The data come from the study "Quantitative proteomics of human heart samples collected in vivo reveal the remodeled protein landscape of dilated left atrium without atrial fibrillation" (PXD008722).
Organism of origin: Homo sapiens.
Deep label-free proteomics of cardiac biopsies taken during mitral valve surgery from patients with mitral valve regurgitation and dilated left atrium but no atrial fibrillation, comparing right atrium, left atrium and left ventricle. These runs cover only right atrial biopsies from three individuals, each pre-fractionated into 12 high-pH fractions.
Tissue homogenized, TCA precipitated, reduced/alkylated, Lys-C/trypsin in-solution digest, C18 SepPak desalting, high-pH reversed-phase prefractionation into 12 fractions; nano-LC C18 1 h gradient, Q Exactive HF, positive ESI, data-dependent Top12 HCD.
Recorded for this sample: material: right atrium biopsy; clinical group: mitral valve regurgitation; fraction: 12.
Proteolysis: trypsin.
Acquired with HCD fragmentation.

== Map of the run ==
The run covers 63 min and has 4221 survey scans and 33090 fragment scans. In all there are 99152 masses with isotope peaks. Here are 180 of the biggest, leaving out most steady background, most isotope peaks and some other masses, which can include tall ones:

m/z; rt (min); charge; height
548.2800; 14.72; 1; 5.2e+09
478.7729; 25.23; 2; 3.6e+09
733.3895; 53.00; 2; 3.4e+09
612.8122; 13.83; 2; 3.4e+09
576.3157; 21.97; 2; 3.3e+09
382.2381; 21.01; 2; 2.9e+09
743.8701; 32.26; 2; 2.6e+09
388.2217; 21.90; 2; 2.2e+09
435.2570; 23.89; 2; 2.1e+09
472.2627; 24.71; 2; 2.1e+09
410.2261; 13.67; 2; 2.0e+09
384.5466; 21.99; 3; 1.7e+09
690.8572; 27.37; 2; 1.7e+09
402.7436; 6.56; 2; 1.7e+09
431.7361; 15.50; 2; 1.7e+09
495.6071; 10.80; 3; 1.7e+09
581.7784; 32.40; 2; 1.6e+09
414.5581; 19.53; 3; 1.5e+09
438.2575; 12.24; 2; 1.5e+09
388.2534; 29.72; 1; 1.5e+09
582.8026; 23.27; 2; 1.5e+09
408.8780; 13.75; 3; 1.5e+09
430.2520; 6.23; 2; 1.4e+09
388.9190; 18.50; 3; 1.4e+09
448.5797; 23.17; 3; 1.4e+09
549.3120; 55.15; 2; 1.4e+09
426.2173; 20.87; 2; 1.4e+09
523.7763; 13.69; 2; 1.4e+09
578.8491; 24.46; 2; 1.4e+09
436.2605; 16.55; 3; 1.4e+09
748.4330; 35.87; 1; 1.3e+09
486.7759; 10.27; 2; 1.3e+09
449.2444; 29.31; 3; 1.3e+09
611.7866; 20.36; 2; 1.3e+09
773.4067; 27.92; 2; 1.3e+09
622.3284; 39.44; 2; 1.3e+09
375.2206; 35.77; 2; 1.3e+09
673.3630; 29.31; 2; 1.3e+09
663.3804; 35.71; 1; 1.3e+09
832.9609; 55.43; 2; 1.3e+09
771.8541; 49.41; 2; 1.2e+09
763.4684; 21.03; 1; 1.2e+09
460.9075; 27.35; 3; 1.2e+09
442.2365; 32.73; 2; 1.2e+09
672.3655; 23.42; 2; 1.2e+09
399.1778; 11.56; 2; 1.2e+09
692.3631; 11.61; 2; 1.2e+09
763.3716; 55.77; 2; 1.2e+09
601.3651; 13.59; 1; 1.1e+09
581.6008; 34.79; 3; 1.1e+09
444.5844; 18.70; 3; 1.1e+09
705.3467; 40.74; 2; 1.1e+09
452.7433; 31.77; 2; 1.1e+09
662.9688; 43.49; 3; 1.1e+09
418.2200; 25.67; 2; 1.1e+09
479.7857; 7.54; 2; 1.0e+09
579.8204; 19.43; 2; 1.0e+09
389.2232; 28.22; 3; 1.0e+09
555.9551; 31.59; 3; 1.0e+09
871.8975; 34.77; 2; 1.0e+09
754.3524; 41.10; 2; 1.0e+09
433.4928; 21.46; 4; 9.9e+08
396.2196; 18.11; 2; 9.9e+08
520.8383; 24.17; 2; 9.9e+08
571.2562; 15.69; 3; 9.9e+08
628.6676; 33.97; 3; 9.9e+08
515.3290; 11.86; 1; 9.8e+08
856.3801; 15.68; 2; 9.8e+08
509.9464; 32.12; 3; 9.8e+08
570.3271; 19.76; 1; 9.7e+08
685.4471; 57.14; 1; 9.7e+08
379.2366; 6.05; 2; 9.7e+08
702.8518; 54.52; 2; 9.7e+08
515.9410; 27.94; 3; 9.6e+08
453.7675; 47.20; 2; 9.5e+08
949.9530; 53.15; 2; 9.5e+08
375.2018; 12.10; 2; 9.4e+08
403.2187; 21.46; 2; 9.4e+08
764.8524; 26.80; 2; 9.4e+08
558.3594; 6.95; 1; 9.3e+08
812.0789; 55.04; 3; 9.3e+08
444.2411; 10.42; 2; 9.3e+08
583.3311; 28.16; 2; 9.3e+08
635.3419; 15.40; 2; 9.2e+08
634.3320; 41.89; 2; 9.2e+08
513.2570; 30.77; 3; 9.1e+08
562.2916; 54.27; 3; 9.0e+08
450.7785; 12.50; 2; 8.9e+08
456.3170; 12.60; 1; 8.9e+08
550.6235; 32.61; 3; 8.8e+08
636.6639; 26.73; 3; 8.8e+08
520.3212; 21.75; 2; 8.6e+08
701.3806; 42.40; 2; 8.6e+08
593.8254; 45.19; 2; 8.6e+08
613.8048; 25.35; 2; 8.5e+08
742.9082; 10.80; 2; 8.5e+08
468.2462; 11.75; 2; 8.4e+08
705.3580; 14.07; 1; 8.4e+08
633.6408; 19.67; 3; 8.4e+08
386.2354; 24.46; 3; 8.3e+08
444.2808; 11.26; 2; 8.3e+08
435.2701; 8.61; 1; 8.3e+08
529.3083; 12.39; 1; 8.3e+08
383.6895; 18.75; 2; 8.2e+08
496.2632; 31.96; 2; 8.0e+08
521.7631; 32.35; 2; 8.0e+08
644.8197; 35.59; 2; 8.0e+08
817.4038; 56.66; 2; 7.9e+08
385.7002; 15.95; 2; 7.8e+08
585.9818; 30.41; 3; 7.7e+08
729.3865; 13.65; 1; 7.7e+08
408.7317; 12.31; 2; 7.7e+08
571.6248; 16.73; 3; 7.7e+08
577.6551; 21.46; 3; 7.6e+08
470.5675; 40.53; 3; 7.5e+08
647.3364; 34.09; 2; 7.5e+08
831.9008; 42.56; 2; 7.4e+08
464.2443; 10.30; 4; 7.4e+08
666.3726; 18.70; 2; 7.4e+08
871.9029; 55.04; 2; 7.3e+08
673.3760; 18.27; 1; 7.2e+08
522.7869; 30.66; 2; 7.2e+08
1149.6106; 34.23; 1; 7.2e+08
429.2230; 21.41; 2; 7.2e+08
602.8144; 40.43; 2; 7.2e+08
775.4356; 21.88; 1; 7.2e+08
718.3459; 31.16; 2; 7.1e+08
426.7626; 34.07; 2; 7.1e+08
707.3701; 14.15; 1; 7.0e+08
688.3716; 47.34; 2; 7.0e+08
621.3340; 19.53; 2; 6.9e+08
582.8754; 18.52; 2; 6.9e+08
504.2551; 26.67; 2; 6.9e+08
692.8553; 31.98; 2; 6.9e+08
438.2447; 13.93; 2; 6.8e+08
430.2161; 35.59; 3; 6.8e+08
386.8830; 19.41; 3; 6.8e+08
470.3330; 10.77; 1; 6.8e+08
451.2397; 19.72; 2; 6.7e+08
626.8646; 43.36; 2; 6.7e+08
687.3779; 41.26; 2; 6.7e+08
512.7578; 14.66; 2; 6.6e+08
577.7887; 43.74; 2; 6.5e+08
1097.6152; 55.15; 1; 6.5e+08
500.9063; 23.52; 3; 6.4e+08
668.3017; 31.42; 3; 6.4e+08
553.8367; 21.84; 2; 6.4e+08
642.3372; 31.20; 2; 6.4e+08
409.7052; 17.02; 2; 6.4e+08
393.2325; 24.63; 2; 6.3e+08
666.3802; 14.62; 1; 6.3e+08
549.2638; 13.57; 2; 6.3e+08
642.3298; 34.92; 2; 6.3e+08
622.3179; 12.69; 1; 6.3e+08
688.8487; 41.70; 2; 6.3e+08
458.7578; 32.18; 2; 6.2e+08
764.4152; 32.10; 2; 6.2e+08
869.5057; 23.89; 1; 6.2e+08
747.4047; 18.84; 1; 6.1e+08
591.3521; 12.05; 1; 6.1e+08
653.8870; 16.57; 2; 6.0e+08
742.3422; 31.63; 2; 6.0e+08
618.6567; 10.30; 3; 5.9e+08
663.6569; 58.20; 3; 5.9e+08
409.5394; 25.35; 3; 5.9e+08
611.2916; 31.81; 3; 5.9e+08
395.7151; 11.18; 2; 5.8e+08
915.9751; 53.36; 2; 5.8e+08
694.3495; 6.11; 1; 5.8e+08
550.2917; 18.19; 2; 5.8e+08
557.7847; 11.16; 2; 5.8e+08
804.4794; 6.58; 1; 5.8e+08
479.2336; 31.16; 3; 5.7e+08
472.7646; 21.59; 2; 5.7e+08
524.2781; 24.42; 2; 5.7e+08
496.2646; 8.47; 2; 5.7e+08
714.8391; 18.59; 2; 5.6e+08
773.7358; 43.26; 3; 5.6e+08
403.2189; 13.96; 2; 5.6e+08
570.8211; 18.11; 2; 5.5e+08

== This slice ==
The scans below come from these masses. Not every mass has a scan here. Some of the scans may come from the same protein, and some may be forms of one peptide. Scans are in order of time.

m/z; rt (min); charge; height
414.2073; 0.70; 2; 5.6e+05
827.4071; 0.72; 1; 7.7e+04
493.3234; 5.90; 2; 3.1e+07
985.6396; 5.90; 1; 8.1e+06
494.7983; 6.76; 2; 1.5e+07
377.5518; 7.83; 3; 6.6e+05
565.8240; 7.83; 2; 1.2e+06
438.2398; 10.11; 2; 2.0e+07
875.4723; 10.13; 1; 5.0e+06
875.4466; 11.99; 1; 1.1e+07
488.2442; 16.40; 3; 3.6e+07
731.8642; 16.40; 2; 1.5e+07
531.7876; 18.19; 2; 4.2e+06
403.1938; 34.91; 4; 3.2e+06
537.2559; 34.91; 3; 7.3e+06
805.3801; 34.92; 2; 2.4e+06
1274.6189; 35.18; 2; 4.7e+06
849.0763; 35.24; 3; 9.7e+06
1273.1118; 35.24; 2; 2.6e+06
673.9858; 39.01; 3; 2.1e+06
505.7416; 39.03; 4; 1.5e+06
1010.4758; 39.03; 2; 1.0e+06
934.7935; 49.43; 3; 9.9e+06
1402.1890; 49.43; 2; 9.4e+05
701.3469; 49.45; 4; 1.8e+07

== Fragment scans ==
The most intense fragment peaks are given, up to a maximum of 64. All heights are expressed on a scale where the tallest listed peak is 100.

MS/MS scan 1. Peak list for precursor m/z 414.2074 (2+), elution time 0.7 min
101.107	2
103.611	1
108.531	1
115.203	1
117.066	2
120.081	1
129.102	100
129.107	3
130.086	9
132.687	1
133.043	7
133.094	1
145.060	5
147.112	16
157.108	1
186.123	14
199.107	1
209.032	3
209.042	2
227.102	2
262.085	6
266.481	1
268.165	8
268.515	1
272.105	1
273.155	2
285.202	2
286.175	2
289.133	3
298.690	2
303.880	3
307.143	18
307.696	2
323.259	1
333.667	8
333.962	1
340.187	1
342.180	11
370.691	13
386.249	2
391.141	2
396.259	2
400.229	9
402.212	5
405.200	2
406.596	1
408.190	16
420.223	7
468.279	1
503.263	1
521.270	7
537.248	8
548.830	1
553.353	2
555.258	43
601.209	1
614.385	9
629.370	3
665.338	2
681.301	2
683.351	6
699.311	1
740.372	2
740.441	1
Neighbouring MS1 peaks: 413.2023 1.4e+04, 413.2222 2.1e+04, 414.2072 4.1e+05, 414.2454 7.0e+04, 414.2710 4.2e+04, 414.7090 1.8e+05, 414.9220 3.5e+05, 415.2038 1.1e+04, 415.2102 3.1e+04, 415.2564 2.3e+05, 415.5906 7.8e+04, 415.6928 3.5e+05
Peak labels:
101.107	Imm-K
117.066	a2
120.081	Imm-F
129.102	y1-H2O
130.086	y1-NH3
133.043	Imm-C(cam)
145.060	b2
147.112	y1
186.123	internal GK
262.085	internal TC[Carbamidomethyl]
273.155	b3
289.133	y2-H2O
307.143	y2
333.667	y5-NH3²⁺
342.180	y5²⁺
370.691	y6²⁺
402.212	b4-H2O
405.200	p-H2O²⁺
408.190	y3
420.223	b4
503.263	b5-H2O
521.270	b5
537.248	y4-H2O
555.258	y4
665.338	y5-H2O
681.301	b6
683.351	y5
740.372	y6
Rank 1: SGKFTC[Carbamidomethyl]K
Estimated confidence: 0.99

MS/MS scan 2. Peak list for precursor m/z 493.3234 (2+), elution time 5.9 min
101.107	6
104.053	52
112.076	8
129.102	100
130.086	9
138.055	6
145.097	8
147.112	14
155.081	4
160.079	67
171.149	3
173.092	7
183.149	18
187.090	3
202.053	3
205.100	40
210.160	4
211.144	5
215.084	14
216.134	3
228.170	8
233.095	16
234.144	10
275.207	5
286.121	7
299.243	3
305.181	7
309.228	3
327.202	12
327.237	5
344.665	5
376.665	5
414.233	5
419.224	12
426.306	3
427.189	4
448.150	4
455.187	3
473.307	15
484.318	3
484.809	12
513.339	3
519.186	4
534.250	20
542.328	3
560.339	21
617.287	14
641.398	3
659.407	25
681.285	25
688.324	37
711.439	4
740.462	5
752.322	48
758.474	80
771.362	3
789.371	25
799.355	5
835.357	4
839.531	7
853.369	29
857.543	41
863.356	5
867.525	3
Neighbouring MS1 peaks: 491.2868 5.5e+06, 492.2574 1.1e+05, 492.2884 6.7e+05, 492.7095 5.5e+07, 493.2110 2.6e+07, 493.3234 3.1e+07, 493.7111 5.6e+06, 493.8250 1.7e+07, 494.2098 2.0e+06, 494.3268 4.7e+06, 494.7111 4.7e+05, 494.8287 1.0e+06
Peak labels:
101.107	a1
129.102	y1-H2O
130.086	y1-NH3
147.112	y1
210.160	b2-H2O
211.144	b2-NH3
228.170	b2
275.207	y2
299.243	a3
309.228	b3-H2O
327.202	internal PTK
327.237	b3
414.233	internal SPTK
426.306	b4
473.307	y4
484.318	p-H2O²⁺
484.809	p-NH3²⁺
513.339	b5
542.328	y5-H2O
560.339	y5
641.398	y6-H2O
659.407	y6
711.439	b7
740.462	y7-H2O
758.474	y7
839.531	b8
857.543	y8
Rank 1: KVVVSPTKK
Estimated confidence: 0.99
Probable second peptide in the scan: MTAM[Oxidation]DNASK [z=2] - b2 233.095, y2 234.144, y3 305.181, y4 419.224, y5 534.250, y6 681.285, y7 752.322, y8 853.369

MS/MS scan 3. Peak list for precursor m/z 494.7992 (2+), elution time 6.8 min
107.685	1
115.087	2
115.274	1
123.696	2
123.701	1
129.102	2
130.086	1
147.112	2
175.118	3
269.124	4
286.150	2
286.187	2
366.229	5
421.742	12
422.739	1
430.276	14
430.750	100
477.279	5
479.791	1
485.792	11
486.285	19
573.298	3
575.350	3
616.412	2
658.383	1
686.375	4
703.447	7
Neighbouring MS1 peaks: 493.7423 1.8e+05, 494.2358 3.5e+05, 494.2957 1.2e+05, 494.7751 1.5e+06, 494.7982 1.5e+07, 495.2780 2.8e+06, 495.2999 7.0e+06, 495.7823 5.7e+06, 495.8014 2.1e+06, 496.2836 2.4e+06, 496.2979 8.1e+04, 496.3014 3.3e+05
Peak labels:
129.102	y1-H2O
130.086	y1-NH3
147.112	y1
269.124	b2-NH3
286.150	b2
286.187	y2-NH3
421.742	b7²⁺
430.276	y7²⁺
485.792	p-H2O²⁺
486.285	p-NH3²⁺
573.298	b5
616.412	y5
658.383	a6
686.375	b6
703.447	y6
Rank 1: ERSSLLRK
Estimated confidence: 0.99

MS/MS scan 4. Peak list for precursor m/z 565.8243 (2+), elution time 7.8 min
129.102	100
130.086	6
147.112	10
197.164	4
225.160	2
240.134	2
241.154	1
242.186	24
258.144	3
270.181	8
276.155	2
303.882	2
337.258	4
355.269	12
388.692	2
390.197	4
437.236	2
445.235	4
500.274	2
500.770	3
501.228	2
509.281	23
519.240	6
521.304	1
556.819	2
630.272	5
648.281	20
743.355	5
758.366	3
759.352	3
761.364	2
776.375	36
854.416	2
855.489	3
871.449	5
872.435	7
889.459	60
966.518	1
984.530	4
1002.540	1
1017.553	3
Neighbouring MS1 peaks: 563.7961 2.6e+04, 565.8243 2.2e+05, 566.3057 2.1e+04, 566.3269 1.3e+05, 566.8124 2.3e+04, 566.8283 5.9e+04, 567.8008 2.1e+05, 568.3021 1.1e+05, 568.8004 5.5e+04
Peak labels:
129.102	y1-H2O
130.086	y1-NH3
147.112	y1
225.160	b2-NH3
242.186	b2
258.144	y2-H2O
276.155	y2
337.258	b3-H2O
355.269	b3
388.692	y6²⁺
390.197	y3
445.235	y7²⁺
500.274	y8-H2O²⁺
500.770	y8-NH3²⁺
501.228	y4-H2O
509.281	y8²⁺
519.240	y4
556.819	p-H2O²⁺
630.272	y5-H2O
648.281	y5
758.366	y6-H2O
759.352	y6-NH3
776.375	y6
855.489	b7
871.449	y7-H2O
872.435	y7-NH3
889.459	y7
966.518	b8-H2O
984.530	b8
1017.553	y8
Rank 1: LKIKEENEK
Estimated confidence: 0.99

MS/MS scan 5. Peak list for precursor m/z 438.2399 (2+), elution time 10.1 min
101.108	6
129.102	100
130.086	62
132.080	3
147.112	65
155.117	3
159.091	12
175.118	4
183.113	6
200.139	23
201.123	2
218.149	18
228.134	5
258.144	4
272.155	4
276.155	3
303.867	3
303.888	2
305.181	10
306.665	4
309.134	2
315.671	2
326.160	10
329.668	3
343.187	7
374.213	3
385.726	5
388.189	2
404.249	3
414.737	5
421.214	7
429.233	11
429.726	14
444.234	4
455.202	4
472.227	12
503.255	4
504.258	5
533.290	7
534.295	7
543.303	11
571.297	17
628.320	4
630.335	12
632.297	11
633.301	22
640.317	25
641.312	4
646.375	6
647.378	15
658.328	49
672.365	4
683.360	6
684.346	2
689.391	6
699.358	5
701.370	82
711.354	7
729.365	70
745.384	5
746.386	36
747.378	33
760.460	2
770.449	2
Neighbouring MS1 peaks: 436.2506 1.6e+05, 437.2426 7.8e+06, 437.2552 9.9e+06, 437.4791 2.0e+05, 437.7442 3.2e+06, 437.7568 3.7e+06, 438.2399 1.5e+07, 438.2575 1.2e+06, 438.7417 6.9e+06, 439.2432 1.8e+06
Peak labels:
101.108	Imm-K
129.102	y1-H2O
130.086	y1-NH3
147.112	y1
159.091	Imm-W
200.139	y2-H2O
201.123	y2-NH3
218.149	y2
258.144	y5-H2O²⁺
305.181	y3
326.160	b2-NH3
329.668	b5²⁺
343.187	b2
404.249	y4
429.233	p-H2O²⁺
429.726	p-NH3²⁺
444.234	a3
455.202	b3-NH3
472.227	b3
533.290	y5
543.303	a4
571.297	b4
630.335	a5
640.317	b5-H2O
658.328	b5
672.365	y6-NH3
689.391	y6
701.370	a6
711.354	b6-H2O
729.365	b6
Rank 1: WREVSAK
Estimated confidence: 0.99
Probable second peptide in the scan: KLEEQAR [z=2] - y1 175.118, y3 374.213, y4 503.255, y5 632.297, y6 745.384

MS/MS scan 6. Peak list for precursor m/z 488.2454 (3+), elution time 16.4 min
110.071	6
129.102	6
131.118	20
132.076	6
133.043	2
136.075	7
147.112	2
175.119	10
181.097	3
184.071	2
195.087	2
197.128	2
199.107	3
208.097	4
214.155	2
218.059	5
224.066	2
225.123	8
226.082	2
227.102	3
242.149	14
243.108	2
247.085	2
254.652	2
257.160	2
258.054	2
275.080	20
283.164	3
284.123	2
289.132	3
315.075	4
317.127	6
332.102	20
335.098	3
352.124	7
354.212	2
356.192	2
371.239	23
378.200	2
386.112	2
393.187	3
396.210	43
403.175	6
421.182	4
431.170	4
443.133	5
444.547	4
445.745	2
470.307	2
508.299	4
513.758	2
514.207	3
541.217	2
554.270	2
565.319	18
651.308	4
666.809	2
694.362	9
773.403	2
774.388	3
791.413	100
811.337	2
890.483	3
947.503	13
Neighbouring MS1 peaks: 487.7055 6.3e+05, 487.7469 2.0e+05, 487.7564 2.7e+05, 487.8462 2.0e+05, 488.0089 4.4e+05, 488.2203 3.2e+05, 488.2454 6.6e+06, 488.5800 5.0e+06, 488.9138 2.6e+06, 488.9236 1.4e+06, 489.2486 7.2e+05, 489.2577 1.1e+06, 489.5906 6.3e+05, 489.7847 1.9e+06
Peak labels:
110.071	Imm-H
133.043	Imm-C(cam)
175.119	y1
195.087	internal GH
197.128	internal VP
199.107	internal PE-CO
214.155	a2
218.059	internal C[Carbamidomethyl]G
225.123	b2-NH3
227.102	internal PE
242.149	b2
243.108	internal QN
247.085	internal NC[Carbamidomethyl]-CO
254.652	y4²⁺
257.160	y2-NH3
275.080	internal NC[Carbamidomethyl]
283.164	y5²⁺
284.123	internal PEG
317.127	internal C[Carbamidomethyl]GV
332.102	internal NC[Carbamidomethyl]G
354.212	y3-NH3
356.192	b3
371.239	y3
396.210	y7²⁺
421.182	internal PEGH
431.170	internal NC[Carbamidomethyl]GV
445.745	y8²⁺
508.299	y4
554.270	y10²⁺
565.319	y5
666.809	y12-NH3²⁺
694.362	y6
773.403	y7-H2O
774.388	y7-NH3
791.413	y7
890.483	y8
947.503	y9
Rank 1: LQNC[Carbamidomethyl]GVPEGHPVR
Estimated confidence: 0.99

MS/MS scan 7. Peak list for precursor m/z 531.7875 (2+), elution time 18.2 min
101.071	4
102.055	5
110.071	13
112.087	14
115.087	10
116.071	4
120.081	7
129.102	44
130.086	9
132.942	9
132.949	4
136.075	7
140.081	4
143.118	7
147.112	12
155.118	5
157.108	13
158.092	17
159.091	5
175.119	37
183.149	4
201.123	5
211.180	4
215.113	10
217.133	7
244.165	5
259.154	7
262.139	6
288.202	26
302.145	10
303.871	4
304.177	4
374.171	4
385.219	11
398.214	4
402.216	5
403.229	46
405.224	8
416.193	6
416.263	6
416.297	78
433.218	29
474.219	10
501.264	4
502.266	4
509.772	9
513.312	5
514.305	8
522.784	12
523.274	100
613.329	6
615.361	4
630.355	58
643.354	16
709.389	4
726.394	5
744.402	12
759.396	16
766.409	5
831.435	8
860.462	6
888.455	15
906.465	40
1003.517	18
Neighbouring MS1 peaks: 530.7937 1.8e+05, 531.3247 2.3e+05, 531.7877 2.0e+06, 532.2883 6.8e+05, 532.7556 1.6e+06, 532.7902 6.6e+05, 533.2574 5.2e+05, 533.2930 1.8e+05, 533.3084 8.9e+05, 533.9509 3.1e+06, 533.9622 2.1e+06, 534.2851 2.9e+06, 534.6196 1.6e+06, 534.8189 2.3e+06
Peak labels:
102.055	Imm-E
112.087	Imm-R-NH3
120.081	Imm-F
157.108	y1-H2O
158.092	y1-NH3
175.119	y1
215.113	y2-NH3
302.145	y3-NH3
304.177	b2
374.171	internal FEP
405.224	a3
416.193	b3-NH3
433.218	b3
522.784	p-H2O²⁺
523.274	p-NH3²⁺
613.329	y6-NH3
615.361	a5
630.355	y6
643.354	b5
726.394	b6-H2O
744.402	b6
759.396	y7
831.435	b7
860.462	a8
888.455	b8
906.465	y8
Rank 1: RFEPLTSGR
Estimated confidence: 0.99

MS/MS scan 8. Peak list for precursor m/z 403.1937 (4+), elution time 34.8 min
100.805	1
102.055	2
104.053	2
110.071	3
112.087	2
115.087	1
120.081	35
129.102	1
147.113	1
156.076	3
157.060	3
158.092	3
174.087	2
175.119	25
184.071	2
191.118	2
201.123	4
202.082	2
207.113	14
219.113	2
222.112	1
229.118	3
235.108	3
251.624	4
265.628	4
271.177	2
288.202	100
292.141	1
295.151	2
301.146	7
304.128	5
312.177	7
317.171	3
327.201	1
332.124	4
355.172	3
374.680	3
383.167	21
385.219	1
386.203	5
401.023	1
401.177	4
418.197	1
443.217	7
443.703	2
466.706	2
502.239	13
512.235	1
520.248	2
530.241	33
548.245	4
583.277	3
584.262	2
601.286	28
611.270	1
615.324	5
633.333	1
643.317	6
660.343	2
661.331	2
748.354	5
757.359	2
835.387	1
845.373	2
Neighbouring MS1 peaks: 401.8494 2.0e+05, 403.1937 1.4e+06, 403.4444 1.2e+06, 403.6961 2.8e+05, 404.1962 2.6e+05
Peak labels:
102.055	a1
104.053	Imm-M
110.071	Imm-H
112.087	Imm-R-NH3
120.081	Imm-F
158.092	y1-NH3
174.087	internal NS-CO
175.119	y1
184.071	internal NS-H2O
191.118	internal FA-CO
202.082	internal NS
207.113	internal SF-CO
219.113	internal FA
222.112	y3²⁺
235.108	internal SF
265.628	y4²⁺
292.141	y5-H2O²⁺
295.151	y2-NH3
301.146	y5²⁺
312.177	y2
374.680	y6²⁺
383.167	b3-H2O
401.177	b3
418.197	y7²⁺
443.217	y3
466.706	y8-NH3²⁺
512.235	y4-H2O
520.248	a4
548.245	b4
583.277	y5-H2O
584.262	y5-NH3
601.286	y5
633.333	a5
643.317	b5-H2O
661.331	b5
748.354	y6
757.359	b6-H2O
835.387	y7
845.373	b7-NH3
Rank 1: EDRFLNSFASMHR
Estimated confidence: 0.99

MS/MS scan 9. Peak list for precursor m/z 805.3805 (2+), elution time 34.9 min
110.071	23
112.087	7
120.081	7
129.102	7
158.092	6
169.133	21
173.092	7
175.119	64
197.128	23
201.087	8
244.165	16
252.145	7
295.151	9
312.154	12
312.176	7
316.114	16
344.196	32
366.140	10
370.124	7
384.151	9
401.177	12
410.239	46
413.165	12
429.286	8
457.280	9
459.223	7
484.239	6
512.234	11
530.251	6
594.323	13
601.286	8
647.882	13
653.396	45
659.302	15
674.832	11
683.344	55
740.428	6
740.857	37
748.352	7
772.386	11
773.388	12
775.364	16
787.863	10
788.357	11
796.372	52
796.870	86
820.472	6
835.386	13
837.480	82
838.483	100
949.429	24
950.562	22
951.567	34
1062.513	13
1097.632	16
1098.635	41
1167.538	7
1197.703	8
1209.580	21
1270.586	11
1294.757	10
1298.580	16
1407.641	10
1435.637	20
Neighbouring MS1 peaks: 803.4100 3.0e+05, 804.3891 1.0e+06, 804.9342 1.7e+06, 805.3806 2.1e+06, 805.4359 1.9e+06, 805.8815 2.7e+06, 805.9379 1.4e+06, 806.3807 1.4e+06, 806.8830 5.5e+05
The same neutral mass as scan 8, at another charge and at about the same time. Shared peaks include that scan's b3, y1, y2, y5, y6 and y7.
Peak labels:
110.071	Imm-H
112.087	Imm-R-NH3
120.081	Imm-F
158.092	y1-NH3
175.119	y1
295.151	y2-NH3
312.176	y2
384.151	b3-NH3
401.177	b3
512.234	y4-H2O
530.251	y4
601.286	y5
674.832	y11-NH3²⁺
683.344	y11²⁺
740.857	y12²⁺
748.352	y6
775.364	b6
796.372	p-H2O²⁺
796.870	p-NH3²⁺
835.386	y7
949.429	y8
1062.513	y9
1167.538	b10
1209.580	y10
1270.586	a11
1298.580	b11
1407.641	a12
1435.637	b12
Rank 1: EDRFLNSFASMHR
Estimated confidence: 0.99
Probable second peptide in the scan: AEDPVFLPSPPSKPK [z=2] - b2 201.087, y2 244.165, b3 316.114, b4 413.165, y6 653.396, b6 659.302, y7 740.428, b7 772.386, y8 837.480, y9 950.562, y10 1097.632

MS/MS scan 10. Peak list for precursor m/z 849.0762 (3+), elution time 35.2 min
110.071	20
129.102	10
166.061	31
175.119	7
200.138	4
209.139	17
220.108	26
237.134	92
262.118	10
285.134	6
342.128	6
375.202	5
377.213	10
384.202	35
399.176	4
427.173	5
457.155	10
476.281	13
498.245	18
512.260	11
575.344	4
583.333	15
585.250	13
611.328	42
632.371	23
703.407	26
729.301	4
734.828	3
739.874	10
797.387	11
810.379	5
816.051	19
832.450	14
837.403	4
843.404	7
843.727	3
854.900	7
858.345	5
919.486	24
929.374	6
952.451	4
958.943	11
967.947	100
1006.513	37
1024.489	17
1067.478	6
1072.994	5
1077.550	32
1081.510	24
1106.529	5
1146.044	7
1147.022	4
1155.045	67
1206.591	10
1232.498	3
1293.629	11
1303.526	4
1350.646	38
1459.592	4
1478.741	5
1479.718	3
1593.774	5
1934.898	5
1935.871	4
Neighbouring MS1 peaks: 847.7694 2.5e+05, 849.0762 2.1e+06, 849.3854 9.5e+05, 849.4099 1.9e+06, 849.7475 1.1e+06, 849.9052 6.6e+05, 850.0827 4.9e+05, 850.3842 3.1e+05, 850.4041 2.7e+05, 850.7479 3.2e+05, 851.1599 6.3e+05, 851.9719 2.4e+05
Peak labels:
110.071	Imm-H
175.119	y1
209.139	a2
237.134	b2
262.118	internal FN
285.134	internal HF
342.128	internal PED
375.202	internal FNL
377.213	y3
384.202	b3
399.176	internal HFN
457.155	internal PEDD
476.281	y4
498.245	b4
512.260	internal HFNL
575.344	y5
583.333	a5
585.250	internal PEDDK
611.328	b5
632.371	y6
703.407	y7
739.874	y15²⁺
797.387	y16²⁺
816.051	y23³⁺
832.450	y8
843.404	p-NH3³⁺
854.900	y17²⁺
919.486	y9
952.451	b8
958.943	y19-H2O²⁺
967.947	y19²⁺
1006.513	y10
1024.489	y20²⁺
1067.478	b9
1072.994	y21-NH3²⁺
1077.550	y11
1081.510	y21²⁺
1146.044	y22-H2O²⁺
1155.045	y22²⁺
1206.591	y12
1293.629	y13
1350.646	y14
1478.741	y15
1593.774	y16
1934.898	y19
Rank 1: VHFNLPEDDKGSEASSEAGVVTTR
Estimated confidence: 0.99

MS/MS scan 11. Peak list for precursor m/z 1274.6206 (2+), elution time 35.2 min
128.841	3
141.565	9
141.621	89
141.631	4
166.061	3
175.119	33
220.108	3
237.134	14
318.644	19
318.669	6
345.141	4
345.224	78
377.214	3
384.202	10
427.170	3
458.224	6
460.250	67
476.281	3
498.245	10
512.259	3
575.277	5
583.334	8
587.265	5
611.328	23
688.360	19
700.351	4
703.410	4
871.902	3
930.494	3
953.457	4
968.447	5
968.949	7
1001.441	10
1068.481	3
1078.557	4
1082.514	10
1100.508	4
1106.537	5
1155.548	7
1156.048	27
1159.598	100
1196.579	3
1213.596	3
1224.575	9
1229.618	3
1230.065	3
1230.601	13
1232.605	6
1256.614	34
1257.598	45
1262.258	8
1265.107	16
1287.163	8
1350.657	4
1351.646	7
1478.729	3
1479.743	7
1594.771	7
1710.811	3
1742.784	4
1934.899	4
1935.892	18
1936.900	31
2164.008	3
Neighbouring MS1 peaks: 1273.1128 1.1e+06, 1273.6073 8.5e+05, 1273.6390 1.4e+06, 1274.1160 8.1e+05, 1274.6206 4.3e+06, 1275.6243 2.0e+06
Peak labels:
175.119	y1
237.134	b2
377.214	y3
384.202	b3
476.281	y4
498.245	b4
583.334	a5
611.328	b5
703.410	y7
1350.657	y14
1478.729	y15
1479.743	y15 13C
1934.899	y19
1935.892	y19 13C
1936.900	y19 13C2
Rank 1: VHFNLPEDDKGSEASSEAGVVTTR via the M+3 peak
Estimated confidence: 0.90

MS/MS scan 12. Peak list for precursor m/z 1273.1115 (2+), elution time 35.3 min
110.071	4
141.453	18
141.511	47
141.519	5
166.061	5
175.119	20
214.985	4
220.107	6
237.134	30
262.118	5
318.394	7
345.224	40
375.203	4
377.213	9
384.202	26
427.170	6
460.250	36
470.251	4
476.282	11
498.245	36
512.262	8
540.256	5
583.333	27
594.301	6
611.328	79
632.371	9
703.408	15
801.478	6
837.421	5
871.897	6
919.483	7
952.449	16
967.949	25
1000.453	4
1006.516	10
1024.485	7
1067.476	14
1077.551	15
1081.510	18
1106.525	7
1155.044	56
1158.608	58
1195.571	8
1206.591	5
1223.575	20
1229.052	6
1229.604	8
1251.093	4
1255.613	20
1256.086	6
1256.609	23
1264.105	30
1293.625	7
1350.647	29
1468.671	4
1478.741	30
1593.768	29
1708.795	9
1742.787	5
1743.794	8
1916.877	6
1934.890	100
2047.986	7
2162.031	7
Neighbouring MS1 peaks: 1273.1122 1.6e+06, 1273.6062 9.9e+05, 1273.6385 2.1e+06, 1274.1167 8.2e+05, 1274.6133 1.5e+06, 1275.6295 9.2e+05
Same neutral mass as scan 10, at another charge and at about the same time. The peaks in common include scan 10's y14, y15, y16, y19, y19²⁺, y20²⁺, y21²⁺ and y22²⁺.
Peak labels:
110.071	Imm-H
175.119	y1
237.134	b2
262.118	internal FN
375.203	internal FNL
377.213	y3
384.202	b3
470.251	a4
476.282	y4
498.245	b4
512.262	internal HFNL
583.333	a5
594.301	b5-NH3
611.328	b5
632.371	y6
703.408	y7
837.421	b7
919.483	y9
952.449	b8
967.949	y19²⁺
1006.516	y10
1024.485	y20²⁺
1067.476	b9
1077.551	y11
1081.510	y21²⁺
1155.044	y22²⁺
1195.571	b10
1206.591	y12
1223.575	y23²⁺
1264.105	p-H2O²⁺
1293.625	y13
1350.647	y14
1468.671	b13
1478.741	y15
1593.768	y16
1708.795	y17
1916.877	y19-H2O
1934.890	y19
2047.986	y20
2162.031	y21
Rank 1: VHFNLPEDDKGSEASSEAGVVTTR
Estimated confidence: 0.99

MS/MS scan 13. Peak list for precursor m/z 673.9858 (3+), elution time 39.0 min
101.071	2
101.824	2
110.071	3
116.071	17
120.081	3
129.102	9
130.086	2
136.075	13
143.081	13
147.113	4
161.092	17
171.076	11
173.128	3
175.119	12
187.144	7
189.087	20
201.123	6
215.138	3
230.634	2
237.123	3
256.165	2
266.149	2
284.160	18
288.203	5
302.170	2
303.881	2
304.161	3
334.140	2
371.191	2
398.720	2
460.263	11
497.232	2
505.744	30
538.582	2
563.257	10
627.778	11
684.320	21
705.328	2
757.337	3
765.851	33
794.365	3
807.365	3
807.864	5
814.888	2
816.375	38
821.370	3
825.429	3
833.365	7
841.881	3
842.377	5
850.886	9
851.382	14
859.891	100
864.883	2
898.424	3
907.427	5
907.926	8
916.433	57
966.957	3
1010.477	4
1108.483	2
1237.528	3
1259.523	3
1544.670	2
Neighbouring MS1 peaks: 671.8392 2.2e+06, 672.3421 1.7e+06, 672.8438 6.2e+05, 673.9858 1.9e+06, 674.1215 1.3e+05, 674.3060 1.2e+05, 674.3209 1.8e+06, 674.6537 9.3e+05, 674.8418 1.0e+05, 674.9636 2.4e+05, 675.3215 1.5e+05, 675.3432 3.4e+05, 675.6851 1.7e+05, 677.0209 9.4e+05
Peak labels:
120.081	Imm-F
136.075	Imm-Y
161.092	a2
171.076	b2-H2O
173.128	internal LS-CO
175.119	y1
187.144	internal TL-CO
189.087	b2
201.123	internal LS
215.138	internal TL
230.634	y3²⁺
284.160	b3-H2O
302.170	b3
304.161	y2
371.191	b4-H2O
460.263	y3
497.232	y7-NH3²⁺
505.744	y7²⁺
563.257	y8²⁺
627.778	y9²⁺
684.320	y10²⁺
705.328	y5-NH3
757.337	y11-NH3²⁺
765.851	y11²⁺
807.365	y12-H2O²⁺
807.864	y12-NH3²⁺
816.375	y12²⁺
850.886	y13-H2O²⁺
851.382	y13-NH3²⁺
859.891	y13²⁺
907.427	y14-H2O²⁺
907.926	y14-NH3²⁺
916.433	y14²⁺
966.957	y15²⁺
1010.477	p²⁺
1108.483	y8-NH3
1237.528	y9-NH3
Rank 1: STLSTYLEDC[Carbamidomethyl]KFDRER
Estimated confidence: 0.99

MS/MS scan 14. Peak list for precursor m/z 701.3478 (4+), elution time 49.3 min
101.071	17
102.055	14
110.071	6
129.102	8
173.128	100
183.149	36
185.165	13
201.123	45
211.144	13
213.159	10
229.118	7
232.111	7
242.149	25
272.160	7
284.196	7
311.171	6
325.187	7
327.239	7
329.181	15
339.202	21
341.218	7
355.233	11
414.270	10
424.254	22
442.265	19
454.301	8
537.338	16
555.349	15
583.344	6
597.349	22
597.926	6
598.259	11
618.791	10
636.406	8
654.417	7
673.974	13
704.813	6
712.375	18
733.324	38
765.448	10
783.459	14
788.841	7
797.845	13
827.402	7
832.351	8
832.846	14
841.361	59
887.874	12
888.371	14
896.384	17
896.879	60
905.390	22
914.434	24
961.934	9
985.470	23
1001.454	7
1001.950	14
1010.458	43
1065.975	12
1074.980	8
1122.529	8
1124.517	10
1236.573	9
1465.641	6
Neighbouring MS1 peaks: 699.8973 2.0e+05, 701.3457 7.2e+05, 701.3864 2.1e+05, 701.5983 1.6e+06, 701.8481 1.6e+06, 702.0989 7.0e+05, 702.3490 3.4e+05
Peak labels:
101.071	Imm-Q
102.055	Imm-E
110.071	Imm-H
129.102	y1-H2O
173.128	a2
183.149	internal PI-CO
185.165	internal IV-CO
201.123	b2
211.144	internal PI
213.159	internal IV
229.118	internal VE
242.149	internal IQ
272.160	b3
284.196	internal GII
311.171	b4-H2O
329.181	b4
339.202	internal PIQ
341.218	internal VAGI
355.233	internal AGII
414.270	a5
424.254	b5-H2O
442.265	b5
537.338	b6-H2O
555.349	b6
597.349	y4
618.791	y10²⁺
636.406	b7-H2O
654.417	b7
673.974	y18³⁺
704.813	y12²⁺
712.375	y5
733.324	y13²⁺
765.448	b8-H2O
783.459	b8
788.841	y14-H2O²⁺
797.845	y14²⁺
827.402	y6
832.351	y15-H2O²⁺
832.846	y15-NH3²⁺
841.361	y15²⁺
896.384	y16-H2O²⁺
896.879	y16-NH3²⁺
905.390	y16²⁺
914.434	y7
961.934	y17²⁺
985.470	y8
1001.454	y18-H2O²⁺
1001.950	y18-NH3²⁺
1010.458	y18²⁺
1065.975	y19-H2O²⁺
1074.980	y19²⁺
1122.529	y9
1124.517	y20²⁺
1236.573	y10
1465.641	y13
Rank 1: TVAGIIVEPIQSEGGDNHASDDFFRK
Estimated confidence: 0.99

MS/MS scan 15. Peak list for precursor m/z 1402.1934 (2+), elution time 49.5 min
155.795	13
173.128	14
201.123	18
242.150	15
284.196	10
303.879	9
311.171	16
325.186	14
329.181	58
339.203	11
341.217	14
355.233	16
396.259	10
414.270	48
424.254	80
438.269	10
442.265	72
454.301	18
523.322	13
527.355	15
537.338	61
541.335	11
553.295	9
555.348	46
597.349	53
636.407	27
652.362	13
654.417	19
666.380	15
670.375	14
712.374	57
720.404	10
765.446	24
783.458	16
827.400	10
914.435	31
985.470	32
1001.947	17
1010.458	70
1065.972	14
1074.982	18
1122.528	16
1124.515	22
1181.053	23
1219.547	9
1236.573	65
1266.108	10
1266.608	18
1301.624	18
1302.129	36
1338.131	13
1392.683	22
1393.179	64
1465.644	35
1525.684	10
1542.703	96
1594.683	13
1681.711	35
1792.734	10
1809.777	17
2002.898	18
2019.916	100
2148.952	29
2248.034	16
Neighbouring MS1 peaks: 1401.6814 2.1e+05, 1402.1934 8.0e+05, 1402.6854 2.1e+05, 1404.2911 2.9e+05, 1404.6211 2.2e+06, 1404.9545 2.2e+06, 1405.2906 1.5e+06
Peak labels:
173.128	a2
201.123	b2
242.150	internal IQ
284.196	internal GII
311.171	b4-H2O
329.181	b4
339.203	internal PIQ
341.217	internal VAGI
355.233	internal AGII
414.270	a5
424.254	b5-H2O
442.265	b5
527.355	a6
537.338	b6-H2O
555.348	b6
597.349	y4
636.407	b7-H2O
654.417	b7
712.374	y5
765.446	b8-H2O
783.458	b8
827.400	y6
914.435	y7
985.470	y8
1001.947	y18-NH3²⁺
1010.458	y18²⁺
1065.972	y19-H2O²⁺
1074.982	y19²⁺
1122.528	y9
1124.515	y20²⁺
1181.053	y21²⁺
1219.547	y10-NH3
1236.573	y10
1266.108	y23²⁺
1266.608	y23²⁺ 13C
1301.624	y24²⁺
1302.129	y24²⁺ 13C
1392.683	p-H2O²⁺
1393.179	p-NH3²⁺
1465.644	y13
1594.683	y14
1681.711	y15
1792.734	y16-NH3
1809.777	y16
2002.898	y18-NH3
2019.916	y18
2148.952	y19
2248.034	y20
Rank 1: TVAGIIVEPIQSEGGDNHASDDFFRK via the M+1 peak
Estimated confidence: 0.99

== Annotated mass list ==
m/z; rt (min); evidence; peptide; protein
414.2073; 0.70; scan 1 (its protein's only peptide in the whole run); SGKFTC[Carbamidomethyl]K; C1QB (rests on one peptide)
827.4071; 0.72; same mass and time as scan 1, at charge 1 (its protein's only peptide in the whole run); SGKFTC[Carbamidomethyl]K; C1QB (rests on one peptide)
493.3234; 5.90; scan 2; KVVVSPTKK; NCL
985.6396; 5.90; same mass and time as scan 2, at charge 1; KVVVSPTKK; NCL
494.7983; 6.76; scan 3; ERSSLLRK; ALDH5A1
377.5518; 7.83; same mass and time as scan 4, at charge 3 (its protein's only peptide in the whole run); LKIKEENEK; TOP1 (rests on one peptide)
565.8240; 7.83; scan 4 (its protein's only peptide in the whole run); LKIKEENEK; TOP1 (rests on one peptide)
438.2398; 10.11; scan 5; WREVSAK; ALDH5A1
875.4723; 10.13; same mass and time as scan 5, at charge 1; WREVSAK; ALDH5A1
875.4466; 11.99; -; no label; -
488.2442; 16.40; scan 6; LQNC[Carbamidomethyl]GVPEGHPVR; MYPN
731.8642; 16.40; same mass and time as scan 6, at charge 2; LQNC[Carbamidomethyl]GVPEGHPVR; MYPN
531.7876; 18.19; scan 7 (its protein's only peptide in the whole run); RFEPLTSGR; PRMT7 (rests on one peptide)
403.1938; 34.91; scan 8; EDRFLNSFASMHR; NDUFA9
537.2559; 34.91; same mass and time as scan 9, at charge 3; EDRFLNSFASMHR; NDUFA9
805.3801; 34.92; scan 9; EDRFLNSFASMHR; NDUFA9
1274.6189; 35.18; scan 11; VHFNLPEDDKGSEASSEAGVVTTR via the M+3 peak; MYPN
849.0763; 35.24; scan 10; VHFNLPEDDKGSEASSEAGVVTTR; MYPN
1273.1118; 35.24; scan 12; VHFNLPEDDKGSEASSEAGVVTTR; MYPN
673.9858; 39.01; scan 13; STLSTYLEDC[Carbamidomethyl]KFDRER; COMMD3
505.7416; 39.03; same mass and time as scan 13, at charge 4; STLSTYLEDC[Carbamidomethyl]KFDRER; COMMD3
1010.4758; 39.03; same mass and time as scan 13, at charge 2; STLSTYLEDC[Carbamidomethyl]KFDRER; COMMD3
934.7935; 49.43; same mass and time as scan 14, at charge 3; TVAGIIVEPIQSEGGDNHASDDFFRK; ABAT
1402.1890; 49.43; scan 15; TVAGIIVEPIQSEGGDNHASDDFFRK via the M+1 peak; ABAT
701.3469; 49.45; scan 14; TVAGIIVEPIQSEGGDNHASDDFFRK; ABAT

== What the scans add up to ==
- Scans 3 and 5: 2 peptides of Succinate-semialdehyde dehydrogenase, mitochondrial (ALDH5A1, P51649). These scans cover residues 112-126 of its 535 residues.
- Scans 6, 10, 11 and 12: 2 peptides of Myopalladin (MYPN, Q86TC9). These scans cover residues 598-621 and 1178-1190 of its 1320 residues.